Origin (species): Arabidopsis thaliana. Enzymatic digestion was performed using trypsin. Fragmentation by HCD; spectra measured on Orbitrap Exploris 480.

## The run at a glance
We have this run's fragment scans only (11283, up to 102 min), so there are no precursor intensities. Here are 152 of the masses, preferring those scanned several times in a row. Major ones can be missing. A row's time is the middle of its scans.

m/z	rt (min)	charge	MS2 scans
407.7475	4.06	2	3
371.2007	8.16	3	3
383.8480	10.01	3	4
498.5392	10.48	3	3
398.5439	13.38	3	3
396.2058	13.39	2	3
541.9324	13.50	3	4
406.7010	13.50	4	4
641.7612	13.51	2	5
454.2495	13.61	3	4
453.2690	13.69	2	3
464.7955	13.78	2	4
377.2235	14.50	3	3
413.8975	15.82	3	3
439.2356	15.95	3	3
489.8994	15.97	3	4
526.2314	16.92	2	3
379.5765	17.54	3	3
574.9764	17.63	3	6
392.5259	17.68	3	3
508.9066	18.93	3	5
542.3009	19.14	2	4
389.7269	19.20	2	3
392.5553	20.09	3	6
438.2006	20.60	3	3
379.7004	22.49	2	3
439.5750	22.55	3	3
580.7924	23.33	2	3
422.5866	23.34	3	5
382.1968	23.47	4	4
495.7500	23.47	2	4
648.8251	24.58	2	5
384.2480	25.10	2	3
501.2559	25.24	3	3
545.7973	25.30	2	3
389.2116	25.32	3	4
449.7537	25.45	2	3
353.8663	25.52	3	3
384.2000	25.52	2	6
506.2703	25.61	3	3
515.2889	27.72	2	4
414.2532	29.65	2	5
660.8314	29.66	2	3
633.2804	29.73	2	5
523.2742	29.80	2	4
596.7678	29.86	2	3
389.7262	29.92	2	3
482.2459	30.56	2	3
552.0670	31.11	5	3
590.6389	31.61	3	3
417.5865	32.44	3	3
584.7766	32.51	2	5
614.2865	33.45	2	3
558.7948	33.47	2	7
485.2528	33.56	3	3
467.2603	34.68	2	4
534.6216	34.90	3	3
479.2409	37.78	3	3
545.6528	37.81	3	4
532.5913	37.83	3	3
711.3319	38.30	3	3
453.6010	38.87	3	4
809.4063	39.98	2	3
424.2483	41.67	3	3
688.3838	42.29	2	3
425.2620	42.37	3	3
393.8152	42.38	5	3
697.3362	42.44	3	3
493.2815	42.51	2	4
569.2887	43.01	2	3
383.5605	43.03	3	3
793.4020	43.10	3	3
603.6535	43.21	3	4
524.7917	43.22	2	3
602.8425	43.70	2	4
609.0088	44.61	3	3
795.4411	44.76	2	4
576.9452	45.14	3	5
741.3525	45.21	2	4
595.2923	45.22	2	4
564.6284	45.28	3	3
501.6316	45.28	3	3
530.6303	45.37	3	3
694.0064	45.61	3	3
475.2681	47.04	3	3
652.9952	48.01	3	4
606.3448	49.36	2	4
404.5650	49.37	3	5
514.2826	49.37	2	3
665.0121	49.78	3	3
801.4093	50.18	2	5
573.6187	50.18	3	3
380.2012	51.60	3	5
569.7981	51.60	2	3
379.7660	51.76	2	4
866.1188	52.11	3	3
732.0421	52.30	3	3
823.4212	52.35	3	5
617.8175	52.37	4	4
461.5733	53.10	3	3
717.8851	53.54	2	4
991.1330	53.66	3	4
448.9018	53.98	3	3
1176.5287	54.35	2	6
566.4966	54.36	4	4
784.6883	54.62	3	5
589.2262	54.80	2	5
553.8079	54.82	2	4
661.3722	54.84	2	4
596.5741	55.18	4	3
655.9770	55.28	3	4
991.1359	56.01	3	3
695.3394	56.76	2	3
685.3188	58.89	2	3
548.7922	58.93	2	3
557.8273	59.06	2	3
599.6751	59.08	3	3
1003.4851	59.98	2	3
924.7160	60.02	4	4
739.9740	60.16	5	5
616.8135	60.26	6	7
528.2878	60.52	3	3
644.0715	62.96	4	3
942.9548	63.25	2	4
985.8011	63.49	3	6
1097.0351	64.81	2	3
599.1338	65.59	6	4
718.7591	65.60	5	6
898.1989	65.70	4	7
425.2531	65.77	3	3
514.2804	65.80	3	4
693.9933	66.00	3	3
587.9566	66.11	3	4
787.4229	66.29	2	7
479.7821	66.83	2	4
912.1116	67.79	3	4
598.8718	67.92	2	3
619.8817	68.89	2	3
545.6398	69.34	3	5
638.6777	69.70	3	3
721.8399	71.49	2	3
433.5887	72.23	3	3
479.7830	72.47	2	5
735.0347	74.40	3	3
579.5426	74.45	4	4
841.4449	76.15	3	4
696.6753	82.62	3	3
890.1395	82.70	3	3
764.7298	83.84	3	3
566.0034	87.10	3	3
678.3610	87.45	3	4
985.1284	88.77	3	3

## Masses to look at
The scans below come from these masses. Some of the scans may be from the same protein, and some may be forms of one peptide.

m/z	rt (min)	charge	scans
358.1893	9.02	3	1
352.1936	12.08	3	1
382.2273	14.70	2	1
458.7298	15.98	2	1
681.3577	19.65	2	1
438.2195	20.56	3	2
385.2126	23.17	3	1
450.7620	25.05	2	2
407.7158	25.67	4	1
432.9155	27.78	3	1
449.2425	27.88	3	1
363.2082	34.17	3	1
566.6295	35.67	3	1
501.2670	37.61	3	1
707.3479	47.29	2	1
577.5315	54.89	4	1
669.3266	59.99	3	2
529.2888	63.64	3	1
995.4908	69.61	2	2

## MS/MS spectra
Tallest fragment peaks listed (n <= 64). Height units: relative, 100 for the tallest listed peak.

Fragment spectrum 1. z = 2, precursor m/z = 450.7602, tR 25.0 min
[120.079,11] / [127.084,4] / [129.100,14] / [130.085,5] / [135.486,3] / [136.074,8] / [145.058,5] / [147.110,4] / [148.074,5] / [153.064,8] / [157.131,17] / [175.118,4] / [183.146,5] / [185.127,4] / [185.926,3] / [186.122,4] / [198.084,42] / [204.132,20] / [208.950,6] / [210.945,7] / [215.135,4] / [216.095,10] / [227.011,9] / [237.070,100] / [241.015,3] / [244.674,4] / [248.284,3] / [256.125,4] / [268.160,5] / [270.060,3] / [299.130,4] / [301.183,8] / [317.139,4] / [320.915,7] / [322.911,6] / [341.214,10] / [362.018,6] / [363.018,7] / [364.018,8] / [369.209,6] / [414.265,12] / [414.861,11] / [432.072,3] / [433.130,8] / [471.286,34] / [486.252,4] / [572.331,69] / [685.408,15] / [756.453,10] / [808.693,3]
Assigned peaks: y1-18 129.10, y1-17 130.09, b2 145.06, y1 147.11, y2-18 186.12, b3-18 198.08, y2 204.13, b3 216.10, internal-TGP 256.13, internal-GPI 268.16, internal-ITGP 369.21, y4 414.27, y5 471.29, y6 572.33, y7 685.41, y8 756.45
Suggested sequence: GSAITGPIGK (prob. 0.99)
Source protein: Large ribosomal subunit protein uL14x/uL14z/uL14y (RPL23A, P49690)

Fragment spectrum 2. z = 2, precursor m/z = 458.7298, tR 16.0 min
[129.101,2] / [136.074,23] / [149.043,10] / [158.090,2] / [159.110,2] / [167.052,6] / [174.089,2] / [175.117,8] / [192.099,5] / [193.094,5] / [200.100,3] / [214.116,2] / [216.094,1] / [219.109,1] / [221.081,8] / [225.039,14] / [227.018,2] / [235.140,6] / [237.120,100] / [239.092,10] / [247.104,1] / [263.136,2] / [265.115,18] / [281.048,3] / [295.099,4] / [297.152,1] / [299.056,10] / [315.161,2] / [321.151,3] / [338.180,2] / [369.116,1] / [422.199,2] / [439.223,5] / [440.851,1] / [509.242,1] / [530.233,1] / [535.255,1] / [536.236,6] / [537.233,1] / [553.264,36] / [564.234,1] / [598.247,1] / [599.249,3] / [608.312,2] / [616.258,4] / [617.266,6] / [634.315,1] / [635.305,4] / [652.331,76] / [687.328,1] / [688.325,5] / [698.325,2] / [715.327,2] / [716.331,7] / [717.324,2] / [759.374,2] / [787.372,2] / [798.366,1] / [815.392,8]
Assigned peaks: immonium Y 136.07, y1-17 158.09, y1 175.12, internal-VN 214.12, internal-NT 216.09, internal-YV-28 235.14, a2 237.12, b2-18 247.10, internal-YV 263.14, b2 265.12, internal-VNT-18 297.15, internal-VNT 315.16, y2-17 321.15, y2 338.18, y3-17 422.20, y3 439.22, y4-18 535.26, y4-17 536.24, y4 553.26, y5-18 634.32, y5-17 635.31, y5 652.33, y6-17 798.37, y6 815.39
Suggested sequence: TYVNTYR (prob. 0.99)
Source protein: Small ribosomal subunit protein eS6z (RPS6A, O48549)

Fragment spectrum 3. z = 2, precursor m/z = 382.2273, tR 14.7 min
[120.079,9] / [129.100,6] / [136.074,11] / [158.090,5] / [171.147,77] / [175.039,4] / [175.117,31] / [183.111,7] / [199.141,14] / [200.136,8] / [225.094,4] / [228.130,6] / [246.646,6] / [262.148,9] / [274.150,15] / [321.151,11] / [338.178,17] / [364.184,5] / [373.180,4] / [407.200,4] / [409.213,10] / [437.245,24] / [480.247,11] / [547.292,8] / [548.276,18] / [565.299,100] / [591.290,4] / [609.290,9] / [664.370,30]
Assigned peaks: immonium F 120.08, y1-17 158.09, a2 171.15, y1 175.12, b2 199.14, y5-18^2+ 274.15, y5-18 547.29, y5-17 548.28, y5 565.30, y6 664.37
Suggested sequence: VVGFSVR (prob. 0.85)
Source protein: Spire, putative (DUF1685) (At2g15590, Q9ZQF4)

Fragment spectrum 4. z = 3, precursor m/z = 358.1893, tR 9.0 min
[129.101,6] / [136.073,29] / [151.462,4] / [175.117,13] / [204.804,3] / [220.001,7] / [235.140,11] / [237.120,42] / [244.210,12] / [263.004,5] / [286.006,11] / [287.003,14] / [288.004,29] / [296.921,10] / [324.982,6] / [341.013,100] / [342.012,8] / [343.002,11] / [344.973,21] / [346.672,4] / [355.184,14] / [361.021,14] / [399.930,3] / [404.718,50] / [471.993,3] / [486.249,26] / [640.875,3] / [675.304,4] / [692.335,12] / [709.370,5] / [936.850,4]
Assigned peaks: immonium Y 136.07, y1 175.12, a2 237.12, y5-17^2+ 346.67, y5^2+ 355.18, y6^2+ 404.72, y7^2+ 486.25, y5-17 692.34, y5 709.37
Suggested sequence: TYVNTYRR (prob. 0.99)
Source protein: Small ribosomal subunit protein eS6z (RPS6A, O48549)

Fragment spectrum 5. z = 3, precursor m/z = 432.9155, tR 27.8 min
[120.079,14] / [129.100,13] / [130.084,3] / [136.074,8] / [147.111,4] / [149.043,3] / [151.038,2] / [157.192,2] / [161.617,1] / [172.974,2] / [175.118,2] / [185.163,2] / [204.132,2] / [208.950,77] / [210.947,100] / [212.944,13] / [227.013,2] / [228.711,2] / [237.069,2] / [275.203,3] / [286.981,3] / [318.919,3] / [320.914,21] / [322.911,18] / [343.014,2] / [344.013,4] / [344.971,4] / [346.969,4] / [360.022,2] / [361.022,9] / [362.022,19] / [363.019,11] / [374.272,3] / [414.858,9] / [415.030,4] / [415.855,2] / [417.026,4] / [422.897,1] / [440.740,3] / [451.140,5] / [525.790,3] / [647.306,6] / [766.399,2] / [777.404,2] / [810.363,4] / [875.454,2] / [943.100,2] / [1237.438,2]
Assigned peaks: immonium F 120.08, y1-18 129.10, y1-17 130.08, immonium Y 136.07, y1 147.11, y2 275.20, y3 374.27, y8^2+ 525.79, b5 647.31, b6 810.36
Suggested sequence: FVREDYLVKK (prob. 0.90)
Source protein: Thioredoxin-like protein CITRX, chloroplastic (CITRX, Q9M7X9)

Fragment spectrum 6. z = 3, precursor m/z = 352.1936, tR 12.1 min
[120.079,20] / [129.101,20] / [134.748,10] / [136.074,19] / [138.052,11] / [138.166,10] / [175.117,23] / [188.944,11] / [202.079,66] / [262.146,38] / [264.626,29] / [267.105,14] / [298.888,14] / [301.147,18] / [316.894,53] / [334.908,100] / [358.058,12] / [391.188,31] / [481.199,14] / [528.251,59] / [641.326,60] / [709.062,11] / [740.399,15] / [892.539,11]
Assigned peaks: y1 175.12, y2 262.15, y4^2+ 264.63, internal-SNV 301.15, y3 391.19, y4 528.25, y5 641.33, y6 740.40
Suggested sequence: ISNVIHESR (prob. 0.99)
Source protein: DExH-box ATP-dependent RNA helicase DExH15 chloroplastic (ISE2, B9DFG3)

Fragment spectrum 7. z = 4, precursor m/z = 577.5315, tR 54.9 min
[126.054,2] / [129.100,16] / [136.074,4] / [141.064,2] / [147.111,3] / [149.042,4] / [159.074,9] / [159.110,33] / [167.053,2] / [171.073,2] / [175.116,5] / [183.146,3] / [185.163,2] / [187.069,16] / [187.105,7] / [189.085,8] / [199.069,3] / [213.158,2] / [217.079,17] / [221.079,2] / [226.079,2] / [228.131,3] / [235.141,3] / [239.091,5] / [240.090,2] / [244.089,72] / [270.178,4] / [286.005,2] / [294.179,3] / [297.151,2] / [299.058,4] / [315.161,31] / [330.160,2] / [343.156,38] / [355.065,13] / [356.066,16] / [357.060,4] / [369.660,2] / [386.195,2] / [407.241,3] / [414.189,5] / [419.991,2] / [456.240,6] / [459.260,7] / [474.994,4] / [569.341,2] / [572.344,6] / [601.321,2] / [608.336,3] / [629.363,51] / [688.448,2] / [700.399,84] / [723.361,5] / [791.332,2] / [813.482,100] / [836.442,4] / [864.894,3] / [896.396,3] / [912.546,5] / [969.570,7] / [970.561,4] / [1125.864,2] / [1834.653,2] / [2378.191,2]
Assigned peaks: -
Suggested sequence: unidentified

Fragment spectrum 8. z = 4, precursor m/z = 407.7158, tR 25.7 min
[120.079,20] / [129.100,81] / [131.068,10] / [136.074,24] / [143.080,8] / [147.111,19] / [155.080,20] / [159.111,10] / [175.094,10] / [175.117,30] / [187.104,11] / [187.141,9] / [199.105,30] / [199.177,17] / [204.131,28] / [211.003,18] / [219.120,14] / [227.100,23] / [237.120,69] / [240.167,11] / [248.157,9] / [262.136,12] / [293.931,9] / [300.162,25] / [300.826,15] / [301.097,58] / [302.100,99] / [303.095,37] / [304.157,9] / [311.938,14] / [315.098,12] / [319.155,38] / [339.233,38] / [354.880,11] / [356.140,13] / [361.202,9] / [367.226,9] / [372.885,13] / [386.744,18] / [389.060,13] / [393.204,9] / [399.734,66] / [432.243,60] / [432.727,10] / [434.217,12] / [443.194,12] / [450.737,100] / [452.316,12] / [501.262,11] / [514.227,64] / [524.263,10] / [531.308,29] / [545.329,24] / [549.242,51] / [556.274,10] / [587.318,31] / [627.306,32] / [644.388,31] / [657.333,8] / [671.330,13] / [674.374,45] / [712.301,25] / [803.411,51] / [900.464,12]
Assigned peaks: y1 175.12, y7^3+ 300.83, y2 304.16, internal-PEE 356.14, y6-18^2+ 393.20, internal-NRGD 443.19, y7^2+ 450.74, y8^2+ 501.26, b5 514.23, y4 545.33, b6 627.31, y5 674.37, y6 803.41, y7 900.46
Suggested sequence: ANRGDLTPEELKER (prob. 0.99)
Source protein: Hsp70-Hsp90 organizing protein 2 (HOP2, Q5XEP2) (or a close relative)

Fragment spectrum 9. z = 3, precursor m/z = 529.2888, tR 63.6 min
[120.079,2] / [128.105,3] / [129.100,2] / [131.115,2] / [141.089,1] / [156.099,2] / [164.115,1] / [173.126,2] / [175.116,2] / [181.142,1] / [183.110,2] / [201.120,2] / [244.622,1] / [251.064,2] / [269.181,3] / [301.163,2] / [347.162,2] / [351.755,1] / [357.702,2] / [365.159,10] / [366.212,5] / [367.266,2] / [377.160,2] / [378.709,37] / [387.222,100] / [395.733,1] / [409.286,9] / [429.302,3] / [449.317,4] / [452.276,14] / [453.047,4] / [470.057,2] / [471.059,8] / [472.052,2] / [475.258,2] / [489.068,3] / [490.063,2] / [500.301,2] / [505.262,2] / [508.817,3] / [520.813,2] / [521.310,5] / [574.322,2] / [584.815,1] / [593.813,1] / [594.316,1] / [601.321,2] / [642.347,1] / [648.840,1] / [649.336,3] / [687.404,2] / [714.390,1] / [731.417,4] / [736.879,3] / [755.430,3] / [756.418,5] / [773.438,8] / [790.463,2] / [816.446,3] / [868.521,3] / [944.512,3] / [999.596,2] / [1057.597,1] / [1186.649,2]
Assigned peaks: a2 173.13, y1 175.12, b2-18 183.11, b2 201.12, y3 347.16, y4 475.26, y5 574.32, y10-18^2+ 584.82, y10^2+ 593.81, y10^2+ isotope 594.32, b6 642.35, y11-18^2+ 648.84, y11-17^2+ 649.34, y6 687.40, y13^2+ 736.88, y7 816.45, y8 944.51, y9 1057.60, y10 1186.65
Suggested sequence: LSAQELQELVKGDR (prob. 0.90)
Source protein: Thioredoxin-like protein CITRX, chloroplastic (CITRX, Q9M7X9)

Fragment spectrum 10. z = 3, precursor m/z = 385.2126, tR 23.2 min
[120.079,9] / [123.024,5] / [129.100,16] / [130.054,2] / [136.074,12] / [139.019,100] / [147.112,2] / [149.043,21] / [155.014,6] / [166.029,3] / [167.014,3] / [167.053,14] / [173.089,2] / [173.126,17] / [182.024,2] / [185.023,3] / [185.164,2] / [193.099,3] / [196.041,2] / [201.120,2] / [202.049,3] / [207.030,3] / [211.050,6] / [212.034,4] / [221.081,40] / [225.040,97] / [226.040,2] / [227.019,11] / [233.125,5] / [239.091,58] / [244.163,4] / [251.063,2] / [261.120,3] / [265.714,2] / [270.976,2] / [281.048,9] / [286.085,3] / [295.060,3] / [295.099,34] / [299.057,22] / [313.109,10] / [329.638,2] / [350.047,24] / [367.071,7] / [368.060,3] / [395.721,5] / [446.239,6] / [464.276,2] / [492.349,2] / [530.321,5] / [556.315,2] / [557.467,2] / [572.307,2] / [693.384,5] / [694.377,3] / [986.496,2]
Assigned peaks: y1-18 129.10, immonium Y 136.07, y1 147.11, a2 173.13, b2 201.12, y2 244.16, y7^2+ 395.72, y5 530.32, y6 693.38
Suggested sequence: SLYPYASKPK (prob. 0.90)
Source protein: Sequence-specific DNA binding transcription factor (HRA1, Q8RWY5)

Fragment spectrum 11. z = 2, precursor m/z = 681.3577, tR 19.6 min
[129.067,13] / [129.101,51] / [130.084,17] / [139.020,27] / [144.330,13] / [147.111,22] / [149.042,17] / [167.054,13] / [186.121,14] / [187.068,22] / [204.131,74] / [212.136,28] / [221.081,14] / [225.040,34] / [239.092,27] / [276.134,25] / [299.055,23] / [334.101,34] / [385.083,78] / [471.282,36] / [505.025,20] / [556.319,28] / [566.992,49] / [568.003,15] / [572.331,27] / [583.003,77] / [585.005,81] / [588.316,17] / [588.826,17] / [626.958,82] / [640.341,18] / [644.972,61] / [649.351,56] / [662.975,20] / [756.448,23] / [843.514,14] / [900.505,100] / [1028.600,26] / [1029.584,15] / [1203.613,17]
Against scan 1, the neutral mass is about 461.20 Da heavier. The peaks in common include scan 1's y1, y2, y5, y6 and y8.
Assigned peaks: y1-18 129.10, y1-17 130.08, y1 147.11, y2-18 186.12, b2 187.07, y2 204.13, b3 334.10, y5 471.28, y12-64^2+ 556.32, y6 572.33, y12^2+ 588.32, p-64^2+ 649.35, y8 756.45, y10 900.51, y11 1028.60
Suggested sequence: GEM[Oxidation]KGSAITGPIGK (prob. 0.99)
Source protein: Large ribosomal subunit protein uL14x/uL14z/uL14y (RPL23A, P49690)

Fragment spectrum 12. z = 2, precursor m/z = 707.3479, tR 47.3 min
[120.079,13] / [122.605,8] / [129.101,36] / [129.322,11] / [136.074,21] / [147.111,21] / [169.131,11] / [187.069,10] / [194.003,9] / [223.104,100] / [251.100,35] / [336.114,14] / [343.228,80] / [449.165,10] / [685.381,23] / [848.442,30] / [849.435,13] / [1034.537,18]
Assigned peaks: y1-18 129.10, immonium Y 136.07, y1 147.11, internal-DA 187.07, a2 223.10, b2 251.10, internal-YGD 336.11, y3 343.23, b4-18 449.17, y7 685.38, y8 848.44, y10 1034.54
Suggested sequence: SYESVYGDAVPVK (prob. 0.99)
Source protein: Proteasome subunit alpha type-3 (PAG1, O23715)

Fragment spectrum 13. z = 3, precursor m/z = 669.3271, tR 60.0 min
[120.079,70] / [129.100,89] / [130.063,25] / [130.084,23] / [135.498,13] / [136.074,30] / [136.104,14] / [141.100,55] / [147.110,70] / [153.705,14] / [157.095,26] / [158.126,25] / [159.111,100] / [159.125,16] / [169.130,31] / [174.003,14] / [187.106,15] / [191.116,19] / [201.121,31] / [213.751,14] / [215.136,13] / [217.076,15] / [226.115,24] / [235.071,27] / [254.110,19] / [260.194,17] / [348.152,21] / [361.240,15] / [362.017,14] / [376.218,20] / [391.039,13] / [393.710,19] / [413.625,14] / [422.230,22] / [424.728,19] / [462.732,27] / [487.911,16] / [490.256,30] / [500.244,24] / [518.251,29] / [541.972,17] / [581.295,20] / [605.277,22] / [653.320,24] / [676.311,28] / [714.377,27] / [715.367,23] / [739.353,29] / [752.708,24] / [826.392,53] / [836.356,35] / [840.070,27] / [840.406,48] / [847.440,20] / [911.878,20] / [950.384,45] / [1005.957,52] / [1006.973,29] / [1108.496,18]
Assigned peaks: y1-18 129.10, y1-17 130.08, y1 147.11, y2-17 201.12, b2 235.07, b3 348.15, y4 376.22, y5 490.26, b5-18 500.24, b5 518.25, y6 605.28, y7 676.31, b7 714.38, y8 836.36, y9 950.38
Suggested sequence: M[Oxidation]SLGLPVAATVNC[Carbamidomethyl]ADNTGAK (prob. 0.90)
Source protein: Large ribosomal subunit protein uL14x/uL14z/uL14y (RPL23A, P49690)

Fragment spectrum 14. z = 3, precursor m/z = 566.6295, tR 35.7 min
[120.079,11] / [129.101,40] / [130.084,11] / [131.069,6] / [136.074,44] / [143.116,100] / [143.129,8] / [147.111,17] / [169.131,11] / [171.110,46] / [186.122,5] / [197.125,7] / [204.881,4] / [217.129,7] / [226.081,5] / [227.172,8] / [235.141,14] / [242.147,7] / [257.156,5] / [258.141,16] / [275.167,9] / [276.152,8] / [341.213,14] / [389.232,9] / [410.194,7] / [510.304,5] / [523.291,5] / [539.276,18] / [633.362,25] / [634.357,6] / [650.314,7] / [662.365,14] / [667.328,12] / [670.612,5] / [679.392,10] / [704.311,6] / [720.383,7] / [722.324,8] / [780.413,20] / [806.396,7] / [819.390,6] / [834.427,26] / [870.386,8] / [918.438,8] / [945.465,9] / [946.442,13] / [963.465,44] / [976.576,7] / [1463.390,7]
Assigned peaks: y1-18 129.10, y1-17 130.08, immonium Y 136.07, y1 147.11, y2-18 257.16, y2-17 258.14, y2 275.17, internal-VIQ 341.21, b7^2+ 410.19, y4 539.28, y5-17 650.31, y5 667.33, b6-18 704.31, b6 722.32, y6 780.41, b7 819.39, b8 918.44
Suggested sequence: VSKDYEPVIQTYQK (prob. 0.99)
Source protein: Hsp70-Hsp90 organizing protein 2 (HOP2, Q5XEP2)

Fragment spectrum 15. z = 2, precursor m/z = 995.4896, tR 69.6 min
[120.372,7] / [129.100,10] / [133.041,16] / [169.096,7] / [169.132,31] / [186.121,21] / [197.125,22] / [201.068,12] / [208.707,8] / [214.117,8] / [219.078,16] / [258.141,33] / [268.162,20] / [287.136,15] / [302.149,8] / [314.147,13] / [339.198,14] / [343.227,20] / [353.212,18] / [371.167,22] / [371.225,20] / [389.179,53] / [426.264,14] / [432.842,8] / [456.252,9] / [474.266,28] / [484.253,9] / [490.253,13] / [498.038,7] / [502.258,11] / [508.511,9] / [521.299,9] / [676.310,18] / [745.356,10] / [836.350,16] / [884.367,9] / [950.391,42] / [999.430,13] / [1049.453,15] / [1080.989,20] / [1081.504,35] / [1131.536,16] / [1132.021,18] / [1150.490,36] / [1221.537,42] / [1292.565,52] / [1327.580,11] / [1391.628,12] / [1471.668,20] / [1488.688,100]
Against scan 13, the neutral mass is about 15.99 Da lighter. Shared peaks include that scan's y5, y7, y8 and y9. Moved by the same mass: that scan's b2 to 219.08, b5 to 502.26.
Assigned peaks: y1-18 129.10, immonium C(cam) 133.04, internal-PV-28 169.13, internal-VN-28 186.12, internal-PV 197.13, b2-18 201.07, internal-VN 214.12, b2 219.08, y3-17 258.14, internal-GLP 268.16, b3-18 314.15, internal-PVAA 339.20, b4-18 371.17, internal-SLGL 371.23, b4 389.18, a5 474.27, b5-18 484.25, y5 490.25, b5 502.26, y7 676.31, y8 836.35, y9 950.39, y10 1049.45, y11 1150.49, y12 1221.54, y13 1292.57, y14 1391.63, y15-17 1471.67, y15 1488.69
Suggested sequence: MSLGLPVAATVNC[Carbamidomethyl]ADNTGAK (prob. 0.90)
Source protein: Large ribosomal subunit protein uL14x/uL14z/uL14y (RPL23A, P49690)

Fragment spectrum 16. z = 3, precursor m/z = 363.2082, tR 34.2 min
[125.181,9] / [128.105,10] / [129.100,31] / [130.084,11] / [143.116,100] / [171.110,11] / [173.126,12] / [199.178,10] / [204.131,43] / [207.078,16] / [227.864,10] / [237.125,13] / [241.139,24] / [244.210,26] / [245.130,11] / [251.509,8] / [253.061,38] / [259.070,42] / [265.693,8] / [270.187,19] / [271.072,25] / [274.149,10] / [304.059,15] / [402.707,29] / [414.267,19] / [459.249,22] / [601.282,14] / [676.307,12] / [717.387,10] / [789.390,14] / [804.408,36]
Assigned peaks: y1-18 129.10, y1-17 130.08, a2 143.12, b2 171.11, y2 204.13, y7^2+ 402.71, y8^2+ 459.25, y7 804.41
Suggested sequence: GLLSDRLEGK (prob. 0.90)
Source protein: Protein disulfide-isomerase 2-3 (PDIL2-3, O48773)

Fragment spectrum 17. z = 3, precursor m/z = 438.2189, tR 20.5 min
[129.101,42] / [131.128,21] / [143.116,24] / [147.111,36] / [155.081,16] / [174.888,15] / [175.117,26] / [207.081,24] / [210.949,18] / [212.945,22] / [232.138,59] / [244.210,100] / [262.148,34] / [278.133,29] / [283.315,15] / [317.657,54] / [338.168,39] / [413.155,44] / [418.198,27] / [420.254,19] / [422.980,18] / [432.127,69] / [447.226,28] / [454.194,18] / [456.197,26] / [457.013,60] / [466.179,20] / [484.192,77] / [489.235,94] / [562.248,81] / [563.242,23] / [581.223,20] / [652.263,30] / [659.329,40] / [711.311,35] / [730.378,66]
Assigned peaks: y1 175.12, b4^2+ 207.08, y2 232.14, b4 413.16, y4 418.20, a5 456.20, b5-18 466.18, b5 484.19, y5 489.24, y7 659.33, b8 711.31, y8 730.38
Suggested sequence: HAGM[Oxidation]AVAGLAADGR (prob. 0.99)
Source protein: Proteasome subunit alpha type-3 (PAG1, O23715)

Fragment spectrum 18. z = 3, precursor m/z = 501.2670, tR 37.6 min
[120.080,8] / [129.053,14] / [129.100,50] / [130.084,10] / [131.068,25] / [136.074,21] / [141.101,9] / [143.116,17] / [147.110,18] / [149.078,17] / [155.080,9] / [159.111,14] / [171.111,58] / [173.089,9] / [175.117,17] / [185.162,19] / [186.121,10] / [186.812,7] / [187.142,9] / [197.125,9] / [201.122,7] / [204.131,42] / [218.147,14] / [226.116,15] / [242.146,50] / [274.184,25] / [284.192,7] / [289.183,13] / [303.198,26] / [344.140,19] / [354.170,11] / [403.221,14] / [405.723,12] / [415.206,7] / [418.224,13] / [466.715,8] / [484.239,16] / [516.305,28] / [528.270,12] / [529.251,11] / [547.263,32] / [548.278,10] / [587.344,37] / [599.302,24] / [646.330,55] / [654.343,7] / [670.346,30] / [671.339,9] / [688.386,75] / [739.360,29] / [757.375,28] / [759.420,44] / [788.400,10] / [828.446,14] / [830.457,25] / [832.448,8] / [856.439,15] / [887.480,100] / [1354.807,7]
Assigned peaks: y1-18 129.10, y1-17 130.08, y1 147.11, y2-18 186.12, y2 204.13, y3 303.20, internal-VED 344.14, y4 418.22, b4 528.27, y5-18 529.25, y5 547.26, b5 599.30, y6 646.33, b6 670.35, b7-18 739.36, b7 757.38, a8 828.45, b8 856.44
Suggested sequence: LREEAASVVEDVGK (prob. 0.99)
Source protein: Sequence-specific DNA binding transcription factor (HRA1, Q8RWY5)
Probably mixed in: IGAATALEVR (2+), giving b2 171.11, y1 175.12, b3 242.15, y2 274.18, y3 403.22, y4 516.31, y5 587.34, y6 688.39, y7 759.42, y8 830.46, y9 887.48

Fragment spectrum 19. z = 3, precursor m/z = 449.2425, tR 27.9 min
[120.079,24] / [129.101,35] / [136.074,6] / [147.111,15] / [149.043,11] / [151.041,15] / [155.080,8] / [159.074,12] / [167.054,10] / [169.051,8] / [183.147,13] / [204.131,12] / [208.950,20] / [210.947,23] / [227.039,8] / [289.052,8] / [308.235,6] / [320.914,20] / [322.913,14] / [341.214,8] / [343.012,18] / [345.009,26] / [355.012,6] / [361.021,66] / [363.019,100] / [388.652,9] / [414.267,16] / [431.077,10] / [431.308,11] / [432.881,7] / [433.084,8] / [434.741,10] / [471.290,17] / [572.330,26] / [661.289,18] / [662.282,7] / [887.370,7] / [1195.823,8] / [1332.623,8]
Against scan 11, the neutral mass is about 16.00 Da lighter. Shared peaks include that scan's y1, y2, y5 and y6.
Assigned peaks: y1-18 129.10, y1 147.11, a2 159.07, y2 204.13, y4 414.27, y5 471.29, y6 572.33, b7 661.29
Suggested sequence: GEMKGSAITGPIGK (prob. 0.90)
Source protein: Large ribosomal subunit protein uL14x/uL14z/uL14y (RPL23A, P49690)

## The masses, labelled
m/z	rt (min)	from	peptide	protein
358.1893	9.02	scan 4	TYVNTYRR	RPS6A
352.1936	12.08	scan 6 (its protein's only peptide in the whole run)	ISNVIHESR	ISE2 (rests on one peptide)
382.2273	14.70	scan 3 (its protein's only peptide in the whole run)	VVGFSVR	Spire, putative (DUF1685) (Q9ZQF4) (rests on one peptide)
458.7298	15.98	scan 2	TYVNTYR	RPS6A
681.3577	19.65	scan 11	GEM[Oxidation]KGSAITGPIGK	RPL23A
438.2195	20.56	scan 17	HAGM[Oxidation]AVAGLAADGR	PAG1
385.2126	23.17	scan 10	SLYPYASKPK	HRA1
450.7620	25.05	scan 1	GSAITGPIGK	RPL23A
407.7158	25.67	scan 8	ANRGDLTPEELKER	HOP2 (or a close relative)
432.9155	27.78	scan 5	FVREDYLVKK	CITRX
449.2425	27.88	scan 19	GEMKGSAITGPIGK	RPL23A
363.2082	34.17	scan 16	GLLSDRLEGK	PDIL2-3
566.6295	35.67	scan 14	VSKDYEPVIQTYQK	HOP2
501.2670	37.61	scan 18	LREEAASVVEDVGK	HRA1
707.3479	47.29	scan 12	SYESVYGDAVPVK	PAG1
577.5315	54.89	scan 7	unknown	-
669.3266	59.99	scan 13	M[Oxidation]SLGLPVAATVNC[Carbamidomethyl]ADNTGAK	RPL23A
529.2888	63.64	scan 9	LSAQELQELVKGDR	CITRX
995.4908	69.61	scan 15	MSLGLPVAATVNC[Carbamidomethyl]ADNTGAK	RPL23A

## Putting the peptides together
- Scans 1, 11, 13, 15 and 19: 3 peptides of Large ribosomal subunit protein uL14x/uL14z/uL14y (RPL23A, P49690). These scans cover residues 16-35 and 110-123 of its 140 residues.
- Scans 2 and 4: 2 peptides of Small ribosomal subunit protein eS6z (RPS6A, O48549). These scans cover residues 157-164 of its 250 residues.
- Scans 5 and 9: 2 peptides of Thioredoxin-like protein CITRX, chloroplastic (CITRX, Q9M7X9). These scans cover residues 70-93 of its 183 residues.
- Scans 8 and 14: 2 peptides of Hsp70-Hsp90 organizing protein 2 (HOP2, Q5XEP2). These scans cover residues 334-347 and 500-513 of its 571 residues. 1 of the peptides could also come from a close relative.
- Scans 10 and 18: 2 peptides of Sequence-specific DNA binding transcription factor (HRA1, Q8RWY5). These scans cover residues 52-61 and 325-338 of its 431 residues.
- Scans 12 and 17: 2 peptides of Proteasome subunit alpha type-3 (PAG1, O23715). These scans cover residues 73-86 and 98-110 of its 249 residues.